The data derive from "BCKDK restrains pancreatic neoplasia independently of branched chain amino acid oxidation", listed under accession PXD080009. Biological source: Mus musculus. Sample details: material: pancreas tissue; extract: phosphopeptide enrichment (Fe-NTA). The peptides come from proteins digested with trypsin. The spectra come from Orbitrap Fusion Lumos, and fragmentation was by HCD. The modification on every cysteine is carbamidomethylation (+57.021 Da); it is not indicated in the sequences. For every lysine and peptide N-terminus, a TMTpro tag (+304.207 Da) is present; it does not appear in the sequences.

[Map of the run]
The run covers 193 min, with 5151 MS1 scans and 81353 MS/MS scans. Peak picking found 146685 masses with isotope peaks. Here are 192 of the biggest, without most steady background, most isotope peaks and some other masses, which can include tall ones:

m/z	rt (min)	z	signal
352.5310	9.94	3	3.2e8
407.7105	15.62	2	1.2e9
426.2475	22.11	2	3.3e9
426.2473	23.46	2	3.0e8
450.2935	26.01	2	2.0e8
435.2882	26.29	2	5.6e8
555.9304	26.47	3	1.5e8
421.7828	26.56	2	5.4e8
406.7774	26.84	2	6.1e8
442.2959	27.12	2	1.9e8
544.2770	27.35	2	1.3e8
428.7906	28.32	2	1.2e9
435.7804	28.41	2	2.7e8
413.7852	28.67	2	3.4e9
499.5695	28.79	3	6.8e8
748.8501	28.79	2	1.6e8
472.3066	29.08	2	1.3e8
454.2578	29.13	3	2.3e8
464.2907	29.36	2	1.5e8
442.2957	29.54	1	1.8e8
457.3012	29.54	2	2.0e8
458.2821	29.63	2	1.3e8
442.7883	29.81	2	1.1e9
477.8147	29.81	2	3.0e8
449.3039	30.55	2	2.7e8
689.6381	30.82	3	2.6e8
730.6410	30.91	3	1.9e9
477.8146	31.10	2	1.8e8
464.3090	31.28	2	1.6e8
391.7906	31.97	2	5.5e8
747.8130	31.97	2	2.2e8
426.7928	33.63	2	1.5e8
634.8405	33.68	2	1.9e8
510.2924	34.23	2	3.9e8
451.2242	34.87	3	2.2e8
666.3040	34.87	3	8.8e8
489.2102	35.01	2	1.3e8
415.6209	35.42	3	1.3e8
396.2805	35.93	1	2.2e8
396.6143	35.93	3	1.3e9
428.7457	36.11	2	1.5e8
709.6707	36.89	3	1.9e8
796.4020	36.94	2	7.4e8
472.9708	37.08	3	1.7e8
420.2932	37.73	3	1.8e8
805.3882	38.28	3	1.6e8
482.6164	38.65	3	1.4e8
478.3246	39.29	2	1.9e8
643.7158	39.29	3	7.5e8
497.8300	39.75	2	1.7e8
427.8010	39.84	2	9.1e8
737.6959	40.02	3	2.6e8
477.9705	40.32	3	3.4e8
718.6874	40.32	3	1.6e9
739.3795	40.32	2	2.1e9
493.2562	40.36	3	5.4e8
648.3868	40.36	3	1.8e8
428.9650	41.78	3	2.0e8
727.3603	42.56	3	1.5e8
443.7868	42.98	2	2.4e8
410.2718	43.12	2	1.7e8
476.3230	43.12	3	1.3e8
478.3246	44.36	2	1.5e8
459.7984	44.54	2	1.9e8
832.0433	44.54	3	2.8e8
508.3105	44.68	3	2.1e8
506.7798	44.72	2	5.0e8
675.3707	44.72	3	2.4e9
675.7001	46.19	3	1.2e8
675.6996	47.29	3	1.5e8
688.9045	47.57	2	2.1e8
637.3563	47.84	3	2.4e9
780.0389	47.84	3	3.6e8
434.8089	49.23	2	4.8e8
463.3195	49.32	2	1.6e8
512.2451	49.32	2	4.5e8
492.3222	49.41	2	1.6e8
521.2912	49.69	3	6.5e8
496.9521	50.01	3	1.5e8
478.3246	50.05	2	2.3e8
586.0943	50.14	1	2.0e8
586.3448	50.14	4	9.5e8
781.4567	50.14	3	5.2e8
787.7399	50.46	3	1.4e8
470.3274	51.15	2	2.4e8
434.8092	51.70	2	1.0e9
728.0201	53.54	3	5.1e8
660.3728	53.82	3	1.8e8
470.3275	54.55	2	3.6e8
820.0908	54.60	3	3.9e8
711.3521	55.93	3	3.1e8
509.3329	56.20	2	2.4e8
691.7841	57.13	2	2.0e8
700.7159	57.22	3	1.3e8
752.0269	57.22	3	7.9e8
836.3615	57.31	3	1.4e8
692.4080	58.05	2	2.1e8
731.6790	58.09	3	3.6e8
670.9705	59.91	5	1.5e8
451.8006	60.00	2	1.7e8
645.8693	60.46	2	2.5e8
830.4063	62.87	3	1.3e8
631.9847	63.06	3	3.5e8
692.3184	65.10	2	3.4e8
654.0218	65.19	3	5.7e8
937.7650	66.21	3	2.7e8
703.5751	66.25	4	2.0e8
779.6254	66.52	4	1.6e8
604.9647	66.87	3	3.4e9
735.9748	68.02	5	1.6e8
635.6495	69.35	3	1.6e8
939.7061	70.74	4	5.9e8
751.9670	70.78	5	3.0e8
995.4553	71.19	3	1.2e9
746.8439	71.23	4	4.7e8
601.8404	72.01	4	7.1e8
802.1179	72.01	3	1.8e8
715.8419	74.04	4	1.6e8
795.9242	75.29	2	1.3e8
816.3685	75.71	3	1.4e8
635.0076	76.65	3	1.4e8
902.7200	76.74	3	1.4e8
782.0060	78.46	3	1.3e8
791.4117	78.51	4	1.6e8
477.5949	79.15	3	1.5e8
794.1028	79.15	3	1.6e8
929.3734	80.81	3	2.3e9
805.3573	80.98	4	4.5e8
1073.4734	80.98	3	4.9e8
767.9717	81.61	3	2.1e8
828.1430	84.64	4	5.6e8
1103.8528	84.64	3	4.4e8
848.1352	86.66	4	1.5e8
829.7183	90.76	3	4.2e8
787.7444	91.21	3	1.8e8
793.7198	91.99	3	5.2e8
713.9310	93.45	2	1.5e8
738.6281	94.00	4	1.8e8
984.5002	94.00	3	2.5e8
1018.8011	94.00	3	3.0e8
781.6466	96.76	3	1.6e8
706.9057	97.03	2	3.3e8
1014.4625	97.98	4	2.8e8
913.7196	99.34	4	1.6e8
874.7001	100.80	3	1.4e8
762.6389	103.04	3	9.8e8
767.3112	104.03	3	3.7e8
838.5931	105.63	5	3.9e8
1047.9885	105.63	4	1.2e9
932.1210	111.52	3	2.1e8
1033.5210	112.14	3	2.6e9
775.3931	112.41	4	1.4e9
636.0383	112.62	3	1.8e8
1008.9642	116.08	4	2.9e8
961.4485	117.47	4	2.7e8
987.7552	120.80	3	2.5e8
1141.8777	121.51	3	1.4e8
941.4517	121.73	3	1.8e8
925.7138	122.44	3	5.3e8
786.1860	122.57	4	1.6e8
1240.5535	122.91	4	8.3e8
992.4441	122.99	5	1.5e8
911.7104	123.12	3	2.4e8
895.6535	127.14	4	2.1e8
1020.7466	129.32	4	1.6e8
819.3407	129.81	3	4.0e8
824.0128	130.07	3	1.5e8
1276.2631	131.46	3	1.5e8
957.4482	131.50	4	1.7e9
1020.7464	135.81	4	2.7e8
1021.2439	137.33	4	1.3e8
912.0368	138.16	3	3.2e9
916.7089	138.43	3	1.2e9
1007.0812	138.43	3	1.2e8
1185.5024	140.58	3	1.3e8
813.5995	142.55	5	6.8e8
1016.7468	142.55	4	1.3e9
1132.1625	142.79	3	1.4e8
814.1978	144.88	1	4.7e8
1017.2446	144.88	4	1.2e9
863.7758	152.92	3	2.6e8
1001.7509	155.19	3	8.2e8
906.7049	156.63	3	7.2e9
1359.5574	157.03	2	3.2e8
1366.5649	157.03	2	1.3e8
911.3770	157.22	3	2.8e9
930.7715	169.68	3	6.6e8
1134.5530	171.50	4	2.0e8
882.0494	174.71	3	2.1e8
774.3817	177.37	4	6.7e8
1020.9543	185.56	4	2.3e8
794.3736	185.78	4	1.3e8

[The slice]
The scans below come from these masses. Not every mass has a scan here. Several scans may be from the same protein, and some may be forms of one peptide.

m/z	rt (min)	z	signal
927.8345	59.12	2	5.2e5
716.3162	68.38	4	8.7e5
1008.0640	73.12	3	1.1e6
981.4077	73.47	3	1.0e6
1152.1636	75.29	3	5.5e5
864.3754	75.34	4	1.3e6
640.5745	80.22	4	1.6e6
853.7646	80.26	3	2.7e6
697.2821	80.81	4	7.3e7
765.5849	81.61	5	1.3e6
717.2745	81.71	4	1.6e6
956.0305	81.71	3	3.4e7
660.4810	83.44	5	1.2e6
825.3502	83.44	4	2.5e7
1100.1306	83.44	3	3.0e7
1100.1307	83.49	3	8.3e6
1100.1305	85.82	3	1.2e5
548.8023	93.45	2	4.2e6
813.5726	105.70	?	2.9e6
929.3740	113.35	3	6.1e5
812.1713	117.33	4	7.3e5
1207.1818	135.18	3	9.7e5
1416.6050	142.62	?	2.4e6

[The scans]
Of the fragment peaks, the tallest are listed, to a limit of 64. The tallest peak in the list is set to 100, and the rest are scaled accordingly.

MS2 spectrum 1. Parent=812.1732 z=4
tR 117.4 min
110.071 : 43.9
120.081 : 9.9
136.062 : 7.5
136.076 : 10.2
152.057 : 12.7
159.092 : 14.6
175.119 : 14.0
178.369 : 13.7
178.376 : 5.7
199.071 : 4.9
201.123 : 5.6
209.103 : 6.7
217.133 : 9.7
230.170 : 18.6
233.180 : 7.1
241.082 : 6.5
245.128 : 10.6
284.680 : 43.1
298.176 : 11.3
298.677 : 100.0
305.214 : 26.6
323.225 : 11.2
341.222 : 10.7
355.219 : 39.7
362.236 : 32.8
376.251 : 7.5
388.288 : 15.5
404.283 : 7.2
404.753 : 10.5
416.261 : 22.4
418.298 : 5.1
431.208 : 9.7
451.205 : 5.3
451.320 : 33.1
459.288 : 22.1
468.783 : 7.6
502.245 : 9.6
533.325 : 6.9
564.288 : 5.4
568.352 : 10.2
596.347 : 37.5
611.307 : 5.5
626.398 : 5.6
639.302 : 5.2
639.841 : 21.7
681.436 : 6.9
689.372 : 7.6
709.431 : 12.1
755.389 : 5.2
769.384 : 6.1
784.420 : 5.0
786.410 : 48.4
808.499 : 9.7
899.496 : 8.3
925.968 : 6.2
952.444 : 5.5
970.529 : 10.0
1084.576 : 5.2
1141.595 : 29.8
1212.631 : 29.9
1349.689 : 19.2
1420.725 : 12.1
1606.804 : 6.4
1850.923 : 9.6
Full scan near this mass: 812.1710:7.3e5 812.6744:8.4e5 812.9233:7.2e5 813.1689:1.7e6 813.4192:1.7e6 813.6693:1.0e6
Fragment assignments: H immonium 110.071; F immonium 120.081; W immonium 159.092; y(1) 175.119; int. TV 201.123; int. AH 209.103; int. PF-CO 217.133; int. PF 245.128; int. TVP 298.176; b(3)++ 298.677; cleaved tag 305.214; b(4)++ 355.219; b(1) 362.236; b(5)++ 404.753; y(3) 416.261; int. PFW 431.208; b(2) 459.288; b(6)++ 468.783; int. PFWA 502.245; a(3) 568.352; b(3) 596.347; int. PFWAH 639.302; b(10)-H2O++ 639.841; a(4) 681.436; b(11)-H2O++ 689.372; b(4) 709.431; y(7)-NH3 769.384; y(7) 786.410; b(5) 808.499; y(8) 899.496; y(17)++ 925.968; y(9) 970.529; y(10) 1084.576; y(11) 1141.595; y(12) 1212.631; y(13) 1349.689; y(14) 1420.725; y(15) 1606.804; y(17) 1850.923
Matches:
- GPHLVQSDGTVPFWAHAGNAIPSADQIR: very high, 99%
Source protein: Protein ERGIC-53 (Lman1, Q9D0F3)

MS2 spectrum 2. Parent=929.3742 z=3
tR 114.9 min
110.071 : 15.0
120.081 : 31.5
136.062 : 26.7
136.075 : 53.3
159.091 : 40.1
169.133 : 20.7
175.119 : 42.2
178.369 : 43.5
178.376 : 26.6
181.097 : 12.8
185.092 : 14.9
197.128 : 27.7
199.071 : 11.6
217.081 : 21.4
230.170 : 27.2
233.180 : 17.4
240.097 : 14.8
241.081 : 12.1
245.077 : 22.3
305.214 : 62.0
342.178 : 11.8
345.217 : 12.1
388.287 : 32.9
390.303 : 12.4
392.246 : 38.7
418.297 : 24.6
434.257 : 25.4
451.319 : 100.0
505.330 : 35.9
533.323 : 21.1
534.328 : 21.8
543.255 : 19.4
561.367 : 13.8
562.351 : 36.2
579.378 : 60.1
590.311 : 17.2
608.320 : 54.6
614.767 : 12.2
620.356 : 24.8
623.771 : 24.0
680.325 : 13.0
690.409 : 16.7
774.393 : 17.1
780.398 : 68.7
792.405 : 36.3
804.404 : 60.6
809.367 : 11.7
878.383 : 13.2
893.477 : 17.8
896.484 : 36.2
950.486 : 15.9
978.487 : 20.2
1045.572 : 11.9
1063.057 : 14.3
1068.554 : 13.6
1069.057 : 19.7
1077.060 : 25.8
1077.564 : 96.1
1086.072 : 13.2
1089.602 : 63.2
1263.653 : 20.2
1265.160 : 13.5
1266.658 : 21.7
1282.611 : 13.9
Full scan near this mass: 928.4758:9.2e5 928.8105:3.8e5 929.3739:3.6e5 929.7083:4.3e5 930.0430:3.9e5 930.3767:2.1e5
Fragment assignments: Y immonium 136.075; cleaved tag 305.214; b(1) 392.246; y(1) 451.319; b(2) 505.330; y(2)-H2O 561.367; y(2)-NH3 562.351; y(2) 579.378; b(3) 620.356; y(3)-NH3 690.409; b(5)-H3PO4 804.404
Matches:
- SLDS(ph)DES(ph)EDEDDDYQQK: low, 55%
- SLDS(ph)DESEDEDDDY(ph)QQK: very low, 35%
- something else: very low, 10%
The doubt is over which residue is modified.
Source protein: 28 kDa heat- and acid-stable phosphoprotein (Pdap1, Q3UHX2)

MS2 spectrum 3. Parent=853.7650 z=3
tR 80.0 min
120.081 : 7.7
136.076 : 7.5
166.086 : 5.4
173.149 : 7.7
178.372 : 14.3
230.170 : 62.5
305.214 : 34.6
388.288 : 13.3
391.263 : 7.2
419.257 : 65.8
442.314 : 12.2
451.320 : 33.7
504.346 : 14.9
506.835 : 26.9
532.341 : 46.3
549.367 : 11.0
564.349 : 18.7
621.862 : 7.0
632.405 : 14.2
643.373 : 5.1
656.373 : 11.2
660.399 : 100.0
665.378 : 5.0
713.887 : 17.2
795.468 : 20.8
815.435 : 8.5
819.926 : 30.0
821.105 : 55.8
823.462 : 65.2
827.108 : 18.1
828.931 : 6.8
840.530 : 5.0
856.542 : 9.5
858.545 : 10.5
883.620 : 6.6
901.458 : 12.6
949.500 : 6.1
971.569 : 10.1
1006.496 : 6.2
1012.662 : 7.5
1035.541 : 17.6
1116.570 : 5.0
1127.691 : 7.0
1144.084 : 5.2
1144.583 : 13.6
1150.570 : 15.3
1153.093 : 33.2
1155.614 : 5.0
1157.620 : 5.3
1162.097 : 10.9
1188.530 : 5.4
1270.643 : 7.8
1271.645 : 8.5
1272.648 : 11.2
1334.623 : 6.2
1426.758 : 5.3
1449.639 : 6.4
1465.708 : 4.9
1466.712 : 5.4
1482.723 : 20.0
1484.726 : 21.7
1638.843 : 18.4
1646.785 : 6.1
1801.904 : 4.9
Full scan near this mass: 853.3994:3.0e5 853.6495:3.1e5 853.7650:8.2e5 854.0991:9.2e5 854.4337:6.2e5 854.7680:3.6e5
Fragment assignments: Y immonium 136.076; cleaved tag 305.214; a(1) 391.263; b(1) 419.257; y(2)++ 442.314; y(1) 451.320; a(2) 504.346; y(3)++ 506.835; b(2) 532.341; y(4)++ 564.349; y(5)++ 621.862; a(3) 632.405; b(3)-NH3 643.373; y(6)-H3PO4++ 656.373; b(3) 660.399; y(7)-H3PO4++ 713.887; a(4) 795.468; y(9)-H3PO4++ 819.926; parent-H3PO4+++ 821.105; b(4) 823.462; y(2) 883.620; y(10)-H3PO4++ 901.458; y(3) 1012.662; b(6) 1035.541; y(4) 1127.691; b(7) 1150.570; b(9)-H3PO4 1334.623; y(7)-H3PO4 1426.758; b(10)-H3PO4 1449.639; y(9)-H3PO4 1638.843; y(10)-H3PO4 1801.904
Matches:
- NLQYPDDS(ph)DDEKK: very high, 99%
Source protein: Nectin-1 (Nectin1, Q9JKF6)

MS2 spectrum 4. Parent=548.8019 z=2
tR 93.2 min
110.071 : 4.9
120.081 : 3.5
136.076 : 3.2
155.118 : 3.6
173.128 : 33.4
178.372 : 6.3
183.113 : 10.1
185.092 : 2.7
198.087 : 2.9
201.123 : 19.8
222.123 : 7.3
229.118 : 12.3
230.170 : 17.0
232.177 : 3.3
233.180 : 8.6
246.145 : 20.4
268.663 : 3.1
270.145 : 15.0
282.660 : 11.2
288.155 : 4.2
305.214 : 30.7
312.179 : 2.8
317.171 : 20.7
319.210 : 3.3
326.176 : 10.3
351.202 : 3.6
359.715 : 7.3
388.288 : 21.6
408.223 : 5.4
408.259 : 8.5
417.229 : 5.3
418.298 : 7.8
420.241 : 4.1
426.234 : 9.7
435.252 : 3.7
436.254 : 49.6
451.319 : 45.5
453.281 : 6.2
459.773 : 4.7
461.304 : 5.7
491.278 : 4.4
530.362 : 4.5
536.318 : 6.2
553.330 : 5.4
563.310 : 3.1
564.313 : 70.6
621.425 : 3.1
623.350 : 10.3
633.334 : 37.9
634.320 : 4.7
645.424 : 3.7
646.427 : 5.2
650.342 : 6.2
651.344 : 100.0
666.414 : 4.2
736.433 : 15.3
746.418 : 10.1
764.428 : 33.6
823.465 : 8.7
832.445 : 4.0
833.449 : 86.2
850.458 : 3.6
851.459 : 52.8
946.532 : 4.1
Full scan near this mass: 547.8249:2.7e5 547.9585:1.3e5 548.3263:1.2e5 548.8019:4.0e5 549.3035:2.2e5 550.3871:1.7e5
Fragment assignments: int. SL-CO 173.128; int. SL-H2O 183.113; int. SL 201.123; y(2)-NH3 229.118; y(2) 246.145; int. SLS-H2O 270.145; int. SLS 288.155; cleaved tag 305.214; a(1) 408.259; b(1) 436.254; a(2) 536.318; b(2) 564.313; a(3) 623.350; b(3)-H2O 633.334; b(3)-NH3 634.320; b(3) 651.344; a(4) 736.433; b(4)-H2O 746.418; b(4) 764.428; a(5) 823.465; b(5)-H2O 833.449; b(5) 851.459; b(6)-H2O 946.532
Matches:
- MQSLSLN: high, 95%
Source protein: 28 kDa heat- and acid-stable phosphoprotein (Pdap1, Q3UHX2)

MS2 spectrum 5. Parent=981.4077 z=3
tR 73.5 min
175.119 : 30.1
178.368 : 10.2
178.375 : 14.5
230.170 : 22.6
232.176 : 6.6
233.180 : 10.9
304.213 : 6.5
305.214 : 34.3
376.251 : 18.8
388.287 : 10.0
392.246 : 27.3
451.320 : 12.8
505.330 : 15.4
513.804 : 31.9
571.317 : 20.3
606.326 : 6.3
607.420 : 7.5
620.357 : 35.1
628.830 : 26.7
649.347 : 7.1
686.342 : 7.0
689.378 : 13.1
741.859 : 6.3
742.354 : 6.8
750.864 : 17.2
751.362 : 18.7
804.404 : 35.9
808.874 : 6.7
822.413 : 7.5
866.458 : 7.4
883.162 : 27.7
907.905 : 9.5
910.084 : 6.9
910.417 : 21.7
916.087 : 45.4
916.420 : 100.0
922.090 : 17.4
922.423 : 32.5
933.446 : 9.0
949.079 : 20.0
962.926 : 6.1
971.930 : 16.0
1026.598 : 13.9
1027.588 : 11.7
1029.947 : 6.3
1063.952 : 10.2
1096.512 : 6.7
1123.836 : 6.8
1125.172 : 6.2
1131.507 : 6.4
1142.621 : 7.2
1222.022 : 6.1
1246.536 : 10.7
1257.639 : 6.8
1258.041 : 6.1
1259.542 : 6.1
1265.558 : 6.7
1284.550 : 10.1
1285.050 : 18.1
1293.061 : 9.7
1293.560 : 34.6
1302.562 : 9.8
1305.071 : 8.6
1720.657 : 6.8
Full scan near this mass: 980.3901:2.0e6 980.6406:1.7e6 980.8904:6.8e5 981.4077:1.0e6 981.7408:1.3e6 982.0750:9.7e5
Fragment assignments: y(1) 175.119; y(2)++ 304.213; cleaved tag 305.214; b(1) 392.246; b(2) 505.330; y(5)++ 513.804; y(6)++ 571.317; y(2) 607.420; b(3) 620.357; y(7)++ 628.830; y(8)++ 686.342; b(4)-H3PO4 689.378; y(9)-H2O++ 741.859; y(9)-NH3++ 742.354; y(9)++ 750.864; y(9)++ isotope 751.362; b(5)-H3PO4 804.404; b(6)-H3PO4 933.446; y(13)-H3PO4++ 971.930; y(5) 1026.598
Matches:
- SLDS(ph)DES(ph)EDEDDDYQQKR: very high, 99%
Source protein: 28 kDa heat- and acid-stable phosphoprotein (Pdap1, Q3UHX2)

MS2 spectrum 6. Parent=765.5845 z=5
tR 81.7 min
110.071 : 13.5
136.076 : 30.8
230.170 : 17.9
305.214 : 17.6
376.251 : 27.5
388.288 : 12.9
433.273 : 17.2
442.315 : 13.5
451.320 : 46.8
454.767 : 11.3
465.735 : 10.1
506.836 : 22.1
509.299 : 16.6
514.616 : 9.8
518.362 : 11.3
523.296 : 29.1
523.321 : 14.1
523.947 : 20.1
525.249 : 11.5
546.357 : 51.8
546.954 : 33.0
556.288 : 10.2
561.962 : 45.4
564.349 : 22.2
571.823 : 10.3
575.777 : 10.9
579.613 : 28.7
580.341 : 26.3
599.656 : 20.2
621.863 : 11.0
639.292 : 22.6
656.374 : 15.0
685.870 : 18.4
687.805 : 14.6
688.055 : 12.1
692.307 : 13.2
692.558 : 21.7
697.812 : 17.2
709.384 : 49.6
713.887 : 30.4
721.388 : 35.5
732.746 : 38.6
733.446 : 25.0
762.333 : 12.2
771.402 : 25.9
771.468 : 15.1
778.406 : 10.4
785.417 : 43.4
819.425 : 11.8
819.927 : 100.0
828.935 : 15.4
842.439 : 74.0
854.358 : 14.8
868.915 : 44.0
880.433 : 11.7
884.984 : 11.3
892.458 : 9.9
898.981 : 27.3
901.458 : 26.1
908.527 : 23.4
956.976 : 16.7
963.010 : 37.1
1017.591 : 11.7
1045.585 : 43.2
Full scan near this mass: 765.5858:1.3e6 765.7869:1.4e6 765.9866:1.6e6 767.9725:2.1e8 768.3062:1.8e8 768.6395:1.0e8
Compared with scan 3, the neutral mass is about 1264.61 Da heavier. The peaks in common include that scan's y(1), y(2)++, y(3)++, y(4)++ and y(5)++.
Fragment assignments: H immonium 110.071; Y immonium 136.076; cleaved tag 305.214; b(1) 376.251; b(2) 433.273; y(2)++ 442.315; y(1) 451.320; b(6)++ 454.767; y(3)++ 506.836; a(3) 518.362; b(7)++ 523.296; b(12)+++ 523.947; int. PPMAQ 525.249; b(3) 546.357; b(13)+++ 561.962; y(4)++ 564.349; b(8)++ 571.823; y(9)+++ 579.613; b(14)+++ 599.656; y(5)++ 621.863; int. PPMAQN 639.292; y(6)-H3PO4++ 656.374; b(10)++ 685.870; y(7)-H3PO4++ 713.887; b(11)++ 721.388; y(8)-H3PO4++ 771.402; b(5) 771.468; b(12)++ 785.417; y(9)-H3PO4++ 819.927; b(13)++ 842.439; y(9)++ 868.915; b(14)++ 898.981; y(10)-H3PO4++ 901.458; b(6) 908.527; b(15)++ 963.010; a(7) 1017.591; b(7) 1045.585
Matches:
- AGIPQHHPPMAQNLQYPDDS(ph)DDEKK: very high, 99%
Source protein: Nectin-1 (Nectin1, Q9JKF6)

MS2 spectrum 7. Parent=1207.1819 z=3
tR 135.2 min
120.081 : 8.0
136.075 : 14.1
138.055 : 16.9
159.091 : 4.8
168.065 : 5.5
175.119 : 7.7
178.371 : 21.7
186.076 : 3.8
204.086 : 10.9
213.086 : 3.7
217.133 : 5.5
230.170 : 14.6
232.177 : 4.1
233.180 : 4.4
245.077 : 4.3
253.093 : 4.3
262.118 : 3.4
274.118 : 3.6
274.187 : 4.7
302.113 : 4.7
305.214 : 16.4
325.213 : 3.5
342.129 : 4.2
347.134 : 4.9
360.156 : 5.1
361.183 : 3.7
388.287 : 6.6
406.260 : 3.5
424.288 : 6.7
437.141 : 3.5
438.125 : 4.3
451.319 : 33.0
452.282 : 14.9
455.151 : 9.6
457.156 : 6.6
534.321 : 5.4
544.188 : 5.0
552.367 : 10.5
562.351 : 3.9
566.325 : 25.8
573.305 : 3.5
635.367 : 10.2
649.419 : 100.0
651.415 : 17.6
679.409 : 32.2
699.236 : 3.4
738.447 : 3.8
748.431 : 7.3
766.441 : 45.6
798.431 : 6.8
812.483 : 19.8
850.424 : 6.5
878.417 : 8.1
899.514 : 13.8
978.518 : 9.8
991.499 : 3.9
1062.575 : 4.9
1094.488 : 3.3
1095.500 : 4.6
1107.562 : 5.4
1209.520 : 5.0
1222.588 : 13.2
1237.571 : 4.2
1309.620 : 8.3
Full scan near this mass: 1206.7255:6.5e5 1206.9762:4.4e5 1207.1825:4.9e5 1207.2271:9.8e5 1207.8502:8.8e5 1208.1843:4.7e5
Fragment assignments: F immonium 120.081; Y immonium 136.075; int. PD 213.086; int. DE 245.077; int. FN 262.118; cleaved tag 305.214; y(3)++ 325.213; int. PDE 342.129; a(1) 424.288; y(1) 451.319; b(1) 452.282; int. PDED 457.156; int. PDEDS 544.188; y(2) 552.367; b(2) 566.325; y(3) 649.419; a(3) 651.415; b(3) 679.409; a(4) 738.447; b(4)-H2O 748.431; b(4) 766.441; y(4) 812.483; y(5) 899.514; b(6) 978.518; y(6) 1062.575; b(7) 1107.562; b(8) 1222.588; b(9) 1309.620
Matches:
- FNISPDEDSSS(ph)YSSNS(ph)DFNYSYPTK: very low, 10%
- FNISPDEDSSS(ph)YS(ph)SNSDFNYSYPTK: very low, 10%
- FNISPDEDSSS(ph)YSS(ph)NSDFNYSYPTK: very low, 10%
- FNISPDEDSS(ph)SYSSNS(ph)DFNYSYPTK: very low, 10%
- something else: low, 60%
The doubt is over which residue is modified.
Source protein: Sodium-coupled neutral amino acid symporter 2 (Slc38a2, Q8CFE6), if the peptide is right

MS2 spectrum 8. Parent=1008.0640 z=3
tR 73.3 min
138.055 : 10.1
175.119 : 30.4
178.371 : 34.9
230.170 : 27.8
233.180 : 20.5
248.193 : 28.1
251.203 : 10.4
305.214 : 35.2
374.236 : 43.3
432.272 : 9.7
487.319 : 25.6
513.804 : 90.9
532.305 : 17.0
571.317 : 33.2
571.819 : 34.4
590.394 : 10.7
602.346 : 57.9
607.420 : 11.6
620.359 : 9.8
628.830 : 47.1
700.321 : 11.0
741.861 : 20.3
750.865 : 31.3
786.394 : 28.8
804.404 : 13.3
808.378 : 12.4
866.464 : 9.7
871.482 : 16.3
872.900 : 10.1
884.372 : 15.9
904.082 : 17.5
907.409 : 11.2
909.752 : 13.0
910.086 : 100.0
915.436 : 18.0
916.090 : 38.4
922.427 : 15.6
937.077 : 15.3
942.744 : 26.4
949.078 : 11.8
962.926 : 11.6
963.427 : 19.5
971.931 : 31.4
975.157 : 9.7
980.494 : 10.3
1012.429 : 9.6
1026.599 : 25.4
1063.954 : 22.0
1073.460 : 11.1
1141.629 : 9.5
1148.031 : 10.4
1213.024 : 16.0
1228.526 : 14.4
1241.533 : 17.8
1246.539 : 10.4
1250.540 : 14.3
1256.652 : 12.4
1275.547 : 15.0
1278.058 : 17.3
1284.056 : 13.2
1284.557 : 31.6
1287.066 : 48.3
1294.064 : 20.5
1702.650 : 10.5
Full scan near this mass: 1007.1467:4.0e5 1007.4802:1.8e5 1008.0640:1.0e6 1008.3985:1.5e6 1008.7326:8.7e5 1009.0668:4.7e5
Against scan 5, the neutral mass is about 79.97 Da heavier. Shared peaks include scan 5's y(1), y(2), y(5), y(5)++, y(6)++, y(7)++ and y(9)++. Shifted by that mass: that scan's b(3) to 700.321.
Fragment assignments: y(1) 175.119; cleaved tag 305.214; y(4)++ 432.272; b(2)-H3PO4 487.319; y(5)++ 513.804; y(6)++ 571.317; y(6)++ isotope 571.819; y(2)-NH3 590.394; b(3)-H3PO4 602.346; y(2) 607.420; y(7)++ 628.830; b(3) 700.321; y(9)-H2O++ 741.861; y(9)++ 750.865; y(10)++ 808.378; y(11)++ 872.900; b(5)-H3PO4 884.372; y(12)-H3PO4++ 907.409; y(13)-H3PO4++ 971.931; y(5) 1026.599; y(6) 1141.629; y(7) 1256.652
Matches:
- S(ph)LDS(ph)DES(ph)EDEDDDYQQKR: very high, 99%
Source protein: 28 kDa heat- and acid-stable phosphoprotein (Pdap1, Q3UHX2)

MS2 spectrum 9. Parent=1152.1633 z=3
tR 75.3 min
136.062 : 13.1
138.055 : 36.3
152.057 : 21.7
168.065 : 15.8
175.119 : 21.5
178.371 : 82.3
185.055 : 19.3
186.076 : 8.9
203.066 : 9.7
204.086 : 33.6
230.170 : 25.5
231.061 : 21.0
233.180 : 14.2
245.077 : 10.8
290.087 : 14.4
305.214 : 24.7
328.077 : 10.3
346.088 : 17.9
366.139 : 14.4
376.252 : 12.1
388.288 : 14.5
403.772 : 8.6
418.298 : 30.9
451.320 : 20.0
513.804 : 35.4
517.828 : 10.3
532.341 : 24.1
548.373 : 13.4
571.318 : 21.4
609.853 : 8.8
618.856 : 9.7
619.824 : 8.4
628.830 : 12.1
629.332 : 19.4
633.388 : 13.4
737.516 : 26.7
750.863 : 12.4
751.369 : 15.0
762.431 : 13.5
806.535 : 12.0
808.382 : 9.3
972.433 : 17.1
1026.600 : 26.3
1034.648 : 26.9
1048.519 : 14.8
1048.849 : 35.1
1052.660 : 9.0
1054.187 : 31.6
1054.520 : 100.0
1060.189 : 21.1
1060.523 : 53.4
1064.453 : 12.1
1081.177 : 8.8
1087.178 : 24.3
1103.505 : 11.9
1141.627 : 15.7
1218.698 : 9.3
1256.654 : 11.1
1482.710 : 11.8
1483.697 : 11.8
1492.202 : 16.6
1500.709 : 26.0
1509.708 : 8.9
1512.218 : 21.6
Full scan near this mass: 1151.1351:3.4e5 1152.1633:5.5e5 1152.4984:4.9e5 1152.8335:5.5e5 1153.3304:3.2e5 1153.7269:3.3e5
Relative to scan 8, the neutral mass is about 432.30 Da heavier. Shared peaks include that scan's y(5), y(5)++, y(6), y(6)++, y(7), y(7)++, y(9)++ and y(10)++.
Fragment assignments: y(1) 175.119; cleaved tag 305.214; int. DDD 346.088; b(2)-H3PO4++ 403.772; y(5)++ 513.804; b(4)-H3PO4++ 517.828; y(6)++ 571.318; y(7)-H2O++ 619.824; y(7)++ 628.830; b(1) 737.516; y(9)++ 750.863; y(9)++ isotope 751.369; b(2)-H3PO4 806.535; y(10)++ 808.382; y(5) 1026.600; b(4)-H3PO4 1034.648; y(6) 1141.627; y(7) 1256.654; y(9)-H2O 1482.710; y(9)-NH3 1483.697
Matches:
- KS(ph)LDS(ph)DES(ph)EDEDDDYQQKR: very high, 99%
Source protein: 28 kDa heat- and acid-stable phosphoprotein (Pdap1, Q3UHX2)

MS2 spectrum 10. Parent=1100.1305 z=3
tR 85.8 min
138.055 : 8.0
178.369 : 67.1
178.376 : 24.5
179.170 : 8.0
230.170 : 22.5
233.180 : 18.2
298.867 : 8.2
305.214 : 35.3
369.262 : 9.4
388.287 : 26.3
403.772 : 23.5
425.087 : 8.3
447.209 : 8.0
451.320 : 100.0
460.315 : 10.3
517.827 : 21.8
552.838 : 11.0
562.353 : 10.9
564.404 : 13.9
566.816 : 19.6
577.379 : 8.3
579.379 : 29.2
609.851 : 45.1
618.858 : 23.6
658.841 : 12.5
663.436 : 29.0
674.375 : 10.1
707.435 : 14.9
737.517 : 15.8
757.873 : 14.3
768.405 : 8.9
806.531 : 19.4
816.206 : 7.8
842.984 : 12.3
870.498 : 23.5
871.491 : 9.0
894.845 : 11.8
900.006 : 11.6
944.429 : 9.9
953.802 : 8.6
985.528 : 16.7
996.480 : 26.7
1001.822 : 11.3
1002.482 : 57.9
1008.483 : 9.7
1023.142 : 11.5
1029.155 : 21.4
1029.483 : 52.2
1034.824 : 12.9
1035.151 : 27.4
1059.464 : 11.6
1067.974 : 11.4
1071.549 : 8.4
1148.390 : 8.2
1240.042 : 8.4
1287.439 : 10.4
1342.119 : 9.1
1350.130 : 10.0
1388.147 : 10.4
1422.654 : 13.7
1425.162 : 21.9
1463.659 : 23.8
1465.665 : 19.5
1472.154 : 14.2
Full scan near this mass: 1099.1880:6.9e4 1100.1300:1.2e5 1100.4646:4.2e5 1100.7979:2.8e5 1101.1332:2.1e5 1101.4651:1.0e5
Compared with scan 9, this peptide measures about 156.10 Da lighter. Recurring here: scan 9's b(1). Moved by the same mass: scan 9's y(5) to 870.498 (y(4) here), y(6) to 985.528 (y(5) here).
Fragment assignments: cleaved tag 305.214; b(1)++ 369.262; b(2)-H3PO4++ 403.772; y(1) 451.320; b(3)-H3PO4++ 460.315; b(4)-H3PO4++ 517.827; y(2)-NH3 562.353; b(4)++ 566.816; y(2) 579.379; b(6)-H3PO4++ 658.841; y(3) 707.435; b(1) 737.517; b(2)-H3PO4 806.531; y(4) 870.498; y(5) 985.528
Matches:
- KS(ph)LDS(ph)DES(ph)EDEDDDYQQK: very high, 99%
Source protein: 28 kDa heat- and acid-stable phosphoprotein (Pdap1, Q3UHX2)

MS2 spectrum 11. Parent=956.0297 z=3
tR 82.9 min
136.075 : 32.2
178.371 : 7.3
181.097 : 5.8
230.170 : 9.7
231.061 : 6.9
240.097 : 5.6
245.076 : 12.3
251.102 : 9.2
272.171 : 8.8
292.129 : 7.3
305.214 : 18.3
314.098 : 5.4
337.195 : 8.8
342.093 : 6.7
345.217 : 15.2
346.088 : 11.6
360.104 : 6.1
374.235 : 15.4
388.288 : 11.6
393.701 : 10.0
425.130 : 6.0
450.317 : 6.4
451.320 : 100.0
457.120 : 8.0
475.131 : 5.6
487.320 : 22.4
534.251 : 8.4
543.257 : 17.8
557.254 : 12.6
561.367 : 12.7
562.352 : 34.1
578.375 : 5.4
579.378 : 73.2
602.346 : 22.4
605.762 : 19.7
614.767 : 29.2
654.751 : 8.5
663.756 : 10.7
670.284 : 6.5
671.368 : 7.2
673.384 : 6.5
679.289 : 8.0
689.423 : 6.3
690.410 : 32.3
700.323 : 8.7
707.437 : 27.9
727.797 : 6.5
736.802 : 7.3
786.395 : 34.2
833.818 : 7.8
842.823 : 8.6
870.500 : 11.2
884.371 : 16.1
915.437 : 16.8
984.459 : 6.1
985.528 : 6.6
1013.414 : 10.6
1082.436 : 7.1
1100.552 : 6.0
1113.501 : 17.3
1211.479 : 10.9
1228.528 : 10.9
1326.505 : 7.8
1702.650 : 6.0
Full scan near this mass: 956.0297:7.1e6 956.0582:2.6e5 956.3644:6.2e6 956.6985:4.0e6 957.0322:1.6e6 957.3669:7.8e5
Relative to scan 8, the neutral mass is about 156.10 Da lighter. Shared peaks include that scan's b(3). Moved by the same mass: that scan's y(2) to 451.320 (y(1) here), y(5) to 870.500 (y(4) here), y(6) to 985.528 (y(5) here), y(7) to 1100.552 (y(6) here).
Fragment assignments: Y immonium 136.075; int. DD 231.061; int. DE 245.076; int. YQ 292.129; cleaved tag 305.214; int. DED-H2O 342.093; int. DDD 346.088; int. DED 360.104; y(1) 451.320; int. DEDD 475.131; b(2)-H3PO4 487.320; y(2)-H2O 561.367; y(2)-NH3 562.352; y(2) 579.378; b(3)-H3PO4 602.346; y(3)-H2O 689.423; y(3)-NH3 690.410; b(3) 700.323; y(3) 707.437; y(4) 870.500; b(5)-H3PO4 884.371; y(5) 985.528; b(6)-H3PO4 1013.414; y(6) 1100.552
Matches:
- S(ph)LDS(ph)DES(ph)EDEDDDYQQK: very high, 98%
Source protein: 28 kDa heat- and acid-stable phosphoprotein (Pdap1, Q3UHX2)

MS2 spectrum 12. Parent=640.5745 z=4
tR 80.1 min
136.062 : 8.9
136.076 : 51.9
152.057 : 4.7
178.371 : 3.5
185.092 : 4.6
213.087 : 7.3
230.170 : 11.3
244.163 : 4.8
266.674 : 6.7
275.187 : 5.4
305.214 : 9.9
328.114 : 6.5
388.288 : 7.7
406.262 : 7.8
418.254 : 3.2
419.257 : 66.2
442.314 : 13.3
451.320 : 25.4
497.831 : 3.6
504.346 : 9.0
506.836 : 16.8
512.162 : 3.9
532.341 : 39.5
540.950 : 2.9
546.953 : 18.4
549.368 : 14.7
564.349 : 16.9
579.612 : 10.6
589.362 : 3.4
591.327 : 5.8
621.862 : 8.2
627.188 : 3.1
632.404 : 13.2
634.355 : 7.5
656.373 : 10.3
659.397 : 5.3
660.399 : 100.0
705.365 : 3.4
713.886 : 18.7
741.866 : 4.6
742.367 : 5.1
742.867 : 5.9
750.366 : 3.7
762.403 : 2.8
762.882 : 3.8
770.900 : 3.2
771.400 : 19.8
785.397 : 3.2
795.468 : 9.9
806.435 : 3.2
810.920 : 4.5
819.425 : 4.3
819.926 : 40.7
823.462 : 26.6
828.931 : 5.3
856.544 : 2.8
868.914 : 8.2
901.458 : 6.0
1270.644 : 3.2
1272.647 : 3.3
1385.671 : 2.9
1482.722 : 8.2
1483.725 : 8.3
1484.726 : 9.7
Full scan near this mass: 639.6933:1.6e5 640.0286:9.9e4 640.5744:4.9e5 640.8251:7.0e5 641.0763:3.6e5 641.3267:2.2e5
The same neutral mass as scan 3, at another charge and at about the same time. The peaks in common include that scan's b(2), b(3), b(4), y(1), y(2)++, y(3)++, y(4)++ and y(5)++.
Fragment assignments: Y immonium 136.076; int. PD-CO 185.092; int. PD 213.087; cleaved tag 305.214; int. PDD 328.114; b(1) 419.257; y(2)++ 442.314; y(1) 451.320; y(3)-H2O++ 497.831; a(2) 504.346; y(3)++ 506.836; b(2) 532.341; y(4)++ 564.349; y(9)+++ 579.612; y(5)++ 621.862; a(3) 632.404; y(6)-H3PO4++ 656.373; b(3) 660.399; y(6)++ 705.365; y(7)-H3PO4++ 713.886; y(7)++ 762.882; y(8)-H3PO4++ 771.400; a(4) 795.468; b(4)-NH3 806.435; y(9)-H3PO4++ 819.926; b(4) 823.462; y(9)++ 868.914; y(10)-H3PO4++ 901.458
Matches:
- NLQYPDDS(ph)DDEKK: very high, 99%
Source protein: Nectin-1 (Nectin1, Q9JKF6)

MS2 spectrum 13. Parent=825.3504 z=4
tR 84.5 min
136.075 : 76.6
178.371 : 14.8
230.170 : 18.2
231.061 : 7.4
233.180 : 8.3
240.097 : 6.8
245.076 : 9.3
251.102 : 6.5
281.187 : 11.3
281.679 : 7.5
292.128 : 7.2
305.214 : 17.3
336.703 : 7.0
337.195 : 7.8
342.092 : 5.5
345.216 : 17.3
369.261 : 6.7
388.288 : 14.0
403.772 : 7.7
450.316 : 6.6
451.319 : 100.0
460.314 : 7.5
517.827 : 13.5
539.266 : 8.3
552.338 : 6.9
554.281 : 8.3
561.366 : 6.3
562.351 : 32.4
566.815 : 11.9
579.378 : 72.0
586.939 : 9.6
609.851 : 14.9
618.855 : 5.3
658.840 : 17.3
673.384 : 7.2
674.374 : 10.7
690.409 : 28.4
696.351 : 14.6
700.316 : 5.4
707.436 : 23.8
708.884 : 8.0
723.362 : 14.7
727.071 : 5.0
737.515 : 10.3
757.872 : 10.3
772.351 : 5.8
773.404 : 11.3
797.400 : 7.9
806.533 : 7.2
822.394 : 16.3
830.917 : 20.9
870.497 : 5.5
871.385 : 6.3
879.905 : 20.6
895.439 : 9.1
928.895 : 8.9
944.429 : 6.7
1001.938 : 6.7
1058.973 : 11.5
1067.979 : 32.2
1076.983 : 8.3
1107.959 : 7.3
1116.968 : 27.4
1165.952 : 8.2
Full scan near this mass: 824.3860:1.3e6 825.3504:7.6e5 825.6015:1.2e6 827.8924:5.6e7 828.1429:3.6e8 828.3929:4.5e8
Same neutral mass as scan 10, in a different charge state. Shared peaks include scan 10's b(1), b(1)++, b(4)++, y(1), y(2), y(3) and y(4).
Fragment assignments: Y immonium 136.075; int. DD 231.061; int. DE 245.076; y(2)-NH3++ 281.679; int. YQ 292.128; cleaved tag 305.214; b(1)++ 369.261; b(2)-H3PO4++ 403.772; y(1) 451.319; b(3)-H3PO4++ 460.314; b(4)-H3PO4++ 517.827; y(2)-H2O 561.366; y(2)-NH3 562.351; b(4)++ 566.815; y(2) 579.378; b(6)-H3PO4++ 658.840; y(3)-NH3 690.409; y(3) 707.436; b(7)-H3PO4++ 723.362; b(1) 737.515; b(7)++ 772.351; b(2)-H3PO4 806.533; y(4) 870.497; b(9)-H3PO4++ 871.385; b(10)-H3PO4++ 928.895; b(14)-H3PO4++ 1165.952
Matches:
- KS(ph)LDS(ph)DES(ph)EDEDDDYQQK: very high, 99%
Source protein: 28 kDa heat- and acid-stable phosphoprotein (Pdap1, Q3UHX2)

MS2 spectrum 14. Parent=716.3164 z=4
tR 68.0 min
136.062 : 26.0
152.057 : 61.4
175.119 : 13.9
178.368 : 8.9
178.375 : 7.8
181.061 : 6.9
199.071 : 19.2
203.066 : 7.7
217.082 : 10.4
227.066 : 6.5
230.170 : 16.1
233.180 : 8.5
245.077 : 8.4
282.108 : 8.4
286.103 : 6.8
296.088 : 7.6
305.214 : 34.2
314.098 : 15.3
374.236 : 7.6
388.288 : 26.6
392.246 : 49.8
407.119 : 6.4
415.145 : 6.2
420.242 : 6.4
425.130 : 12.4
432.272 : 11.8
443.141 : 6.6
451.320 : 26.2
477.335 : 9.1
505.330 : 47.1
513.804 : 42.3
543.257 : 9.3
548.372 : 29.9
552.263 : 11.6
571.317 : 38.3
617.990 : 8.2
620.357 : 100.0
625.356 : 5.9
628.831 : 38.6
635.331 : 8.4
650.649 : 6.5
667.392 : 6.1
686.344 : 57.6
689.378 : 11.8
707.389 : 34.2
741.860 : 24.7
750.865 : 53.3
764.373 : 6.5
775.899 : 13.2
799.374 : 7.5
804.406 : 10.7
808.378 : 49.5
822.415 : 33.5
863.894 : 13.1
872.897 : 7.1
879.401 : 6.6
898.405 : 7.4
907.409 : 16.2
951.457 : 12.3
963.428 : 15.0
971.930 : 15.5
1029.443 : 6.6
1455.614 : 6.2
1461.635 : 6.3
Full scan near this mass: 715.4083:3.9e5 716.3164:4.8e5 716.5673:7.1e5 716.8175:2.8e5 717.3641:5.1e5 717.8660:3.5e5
Against scan 5, this peptide measures about 79.96 Da lighter. Shared peaks include scan 5's b(2), b(3), y(1), y(5)++, y(6)++, y(7)++, y(8)++ and y(9)++.
Fragment assignments: y(1) 175.119; int. DS 203.066; int. DE-CO 217.082; int. DE-H2O 227.066; int. DE 245.077; cleaved tag 305.214; b(1) 392.246; y(4)++ 432.272; a(2) 477.335; b(2) 505.330; y(5)++ 513.804; y(6)++ 571.317; b(3) 620.357; y(7)++ 628.831; y(8)++ 686.344; b(4)-H2O 689.378; b(4) 707.389; y(9)-H2O++ 741.860; y(9)++ 750.865; y(10)-H2O++ 799.374; b(5)-H2O 804.406; y(10)++ 808.378; b(5) 822.415; y(11)-H2O++ 863.894; y(11)++ 872.897; y(12)-H3PO4++ 907.409; b(6) 951.457; y(13)-H3PO4++ 971.930; y(14)-H3PO4++ 1029.443
Matches:
- SLDSDES(ph)EDEDDDYQQKR: very high, 99%
Source protein: 28 kDa heat- and acid-stable phosphoprotein (Pdap1, Q3UHX2)

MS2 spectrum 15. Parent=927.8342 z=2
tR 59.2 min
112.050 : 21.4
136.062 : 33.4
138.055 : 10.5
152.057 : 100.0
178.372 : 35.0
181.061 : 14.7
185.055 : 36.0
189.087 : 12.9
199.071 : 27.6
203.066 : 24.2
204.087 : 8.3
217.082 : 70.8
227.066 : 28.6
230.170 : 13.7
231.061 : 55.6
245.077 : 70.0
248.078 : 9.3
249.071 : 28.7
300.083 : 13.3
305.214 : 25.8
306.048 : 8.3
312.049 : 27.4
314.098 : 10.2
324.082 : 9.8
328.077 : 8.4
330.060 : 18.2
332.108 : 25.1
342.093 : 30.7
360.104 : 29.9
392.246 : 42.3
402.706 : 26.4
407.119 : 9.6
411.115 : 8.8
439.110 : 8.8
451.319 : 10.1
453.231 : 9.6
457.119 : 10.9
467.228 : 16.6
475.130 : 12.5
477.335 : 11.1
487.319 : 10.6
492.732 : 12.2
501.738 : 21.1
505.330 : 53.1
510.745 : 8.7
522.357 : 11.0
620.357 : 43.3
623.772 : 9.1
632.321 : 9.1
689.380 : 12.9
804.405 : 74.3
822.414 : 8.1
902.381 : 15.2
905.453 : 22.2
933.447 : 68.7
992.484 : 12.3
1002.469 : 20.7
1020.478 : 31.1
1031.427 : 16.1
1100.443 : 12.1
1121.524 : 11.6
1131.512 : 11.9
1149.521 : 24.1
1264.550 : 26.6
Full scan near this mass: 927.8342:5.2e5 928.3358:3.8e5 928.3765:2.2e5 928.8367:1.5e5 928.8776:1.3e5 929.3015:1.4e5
Relative to scan 14, this peptide measures about 1007.58 Da lighter. Recurring here: that scan's b(1), b(2) and b(3).
Fragment assignments: y(2)-H2O 231.061; y(2) 249.071; cleaved tag 305.214; int. DES-H2O 314.098; int. DES 332.108; int. DED-H2O 342.093; int. DED 360.104; b(1) 392.246; y(4)-H2O 475.130; a(2) 477.335; b(2)-H2O 487.319; b(2) 505.330; b(3) 620.357; b(4)-H3PO4 689.380; b(5)-H3PO4 804.405; b(5) 902.381; b(6)-H3PO4 933.447; b(7)-H3PO4 1020.478; b(6) 1031.427; b(7)-H2O 1100.443; b(8)-H3PO4 1149.521; b(9)-H3PO4 1264.550
Matches:
- SLDS(ph)DESEDEDDD: very high, 99%
Source protein: 28 kDa heat- and acid-stable phosphoprotein (Pdap1, Q3UHX2)

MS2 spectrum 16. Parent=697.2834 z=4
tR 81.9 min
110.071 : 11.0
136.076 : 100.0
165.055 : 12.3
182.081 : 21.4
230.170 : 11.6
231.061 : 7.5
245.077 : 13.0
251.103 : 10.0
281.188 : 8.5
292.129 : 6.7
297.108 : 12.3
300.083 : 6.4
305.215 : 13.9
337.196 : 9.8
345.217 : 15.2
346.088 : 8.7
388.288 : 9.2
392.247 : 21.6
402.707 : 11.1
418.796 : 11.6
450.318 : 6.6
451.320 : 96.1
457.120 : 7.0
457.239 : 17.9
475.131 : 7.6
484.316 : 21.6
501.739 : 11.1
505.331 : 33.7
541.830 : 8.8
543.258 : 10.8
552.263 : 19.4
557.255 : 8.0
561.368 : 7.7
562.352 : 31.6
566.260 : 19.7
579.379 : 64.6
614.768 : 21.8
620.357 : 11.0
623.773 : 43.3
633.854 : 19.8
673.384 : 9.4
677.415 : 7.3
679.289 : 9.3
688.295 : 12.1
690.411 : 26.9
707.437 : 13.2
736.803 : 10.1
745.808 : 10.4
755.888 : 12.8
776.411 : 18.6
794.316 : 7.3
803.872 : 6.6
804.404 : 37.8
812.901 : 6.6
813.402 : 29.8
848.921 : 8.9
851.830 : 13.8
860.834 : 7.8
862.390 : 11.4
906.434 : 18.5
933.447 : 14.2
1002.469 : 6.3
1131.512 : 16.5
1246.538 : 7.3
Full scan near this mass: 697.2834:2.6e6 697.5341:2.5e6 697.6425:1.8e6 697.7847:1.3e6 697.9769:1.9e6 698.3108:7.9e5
Compared with scan 11, the neutral mass is about 79.96 Da lighter. Recurring here: that scan's y(1), y(2) and y(3). Shifted by that mass: that scan's b(3) to 620.357.
Fragment assignments: Y immonium 136.076; int. DD 231.061; int. DE 245.077; int. YQ 292.129; cleaved tag 305.215; int. DDD 346.088; b(1) 392.247; y(1) 451.320; int. DEDD 475.131; b(2) 505.331; y(2)-H2O 561.368; y(2)-NH3 562.352; y(2) 579.379; b(3) 620.357; y(3)-NH3 690.411; y(3) 707.437; b(5)-H3PO4 804.404; b(6)-H3PO4 933.447
Matches:
- SLDS(ph)DES(ph)EDEDDDYQQK: moderate, 65%
- SLDS(ph)DESEDEDDDY(ph)QQK: very low, 30%
The doubt is over which residue is modified.
Source protein: 28 kDa heat- and acid-stable phosphoprotein (Pdap1, Q3UHX2)

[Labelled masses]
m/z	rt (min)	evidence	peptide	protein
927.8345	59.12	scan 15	SLDS(ph)DESEDEDDD	Pdap1
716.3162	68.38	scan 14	SLDSDES(ph)EDEDDDYQQKR	Pdap1
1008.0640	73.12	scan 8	S(ph)LDS(ph)DES(ph)EDEDDDYQQKR	Pdap1
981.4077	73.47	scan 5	SLDS(ph)DES(ph)EDEDDDYQQKR	Pdap1
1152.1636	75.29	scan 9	KS(ph)LDS(ph)DES(ph)EDEDDDYQQKR	Pdap1
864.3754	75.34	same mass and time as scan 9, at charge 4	KS(ph)LDS(ph)DES(ph)EDEDDDYQQKR	Pdap1
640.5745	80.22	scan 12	NLQYPDDS(ph)DDEKK	Nectin1
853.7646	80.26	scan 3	NLQYPDDS(ph)DDEKK	Nectin1
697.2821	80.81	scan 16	SLDS(ph)DES(ph)EDEDDDYQQK (site uncertain)	Pdap1
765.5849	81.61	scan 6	AGIPQHHPPMAQNLQYPDDS(ph)DDEKK	Nectin1
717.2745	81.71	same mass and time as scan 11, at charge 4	S(ph)LDS(ph)DES(ph)EDEDDDYQQK	Pdap1
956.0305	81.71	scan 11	S(ph)LDS(ph)DES(ph)EDEDDDYQQK	Pdap1
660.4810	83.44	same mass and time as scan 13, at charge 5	KS(ph)LDS(ph)DES(ph)EDEDDDYQQK	Pdap1
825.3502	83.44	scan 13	KS(ph)LDS(ph)DES(ph)EDEDDDYQQK	Pdap1
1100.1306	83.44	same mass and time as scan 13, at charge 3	KS(ph)LDS(ph)DES(ph)EDEDDDYQQK	Pdap1
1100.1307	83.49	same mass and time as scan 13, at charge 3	KS(ph)LDS(ph)DES(ph)EDEDDDYQQK	Pdap1
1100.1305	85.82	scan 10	KS(ph)LDS(ph)DES(ph)EDEDDDYQQK	Pdap1
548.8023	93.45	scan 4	MQSLSLN	Pdap1
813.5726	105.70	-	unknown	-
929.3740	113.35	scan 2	SLDS(ph)DES(ph)EDEDDDYQQK (site uncertain)	Pdap1
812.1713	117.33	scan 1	GPHLVQSDGTVPFWAHAGNAIPSADQIR	Lman1
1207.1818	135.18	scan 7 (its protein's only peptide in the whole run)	FNISPDEDSSS(ph)YSSNS(ph)DFNYSYPTK (only a guess)	Slc38a2, if the peptide is right (rests on one peptide)
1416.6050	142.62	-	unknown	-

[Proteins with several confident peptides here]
- Scans 2, 4, 5, 8, 9, 10, 11, 13, 14, 15 and 16: 6 peptides of 28 kDa heat- and acid-stable phosphoprotein (Pdap1, Q3UHX2). These scans cover residues 56-74 and 174-180 of its 181 residues.
- Scans 3, 6 and 12: 2 peptides of Nectin-1 (Nectin1, Q9JKF6). These scans cover residues 402-426 of its 515 residues.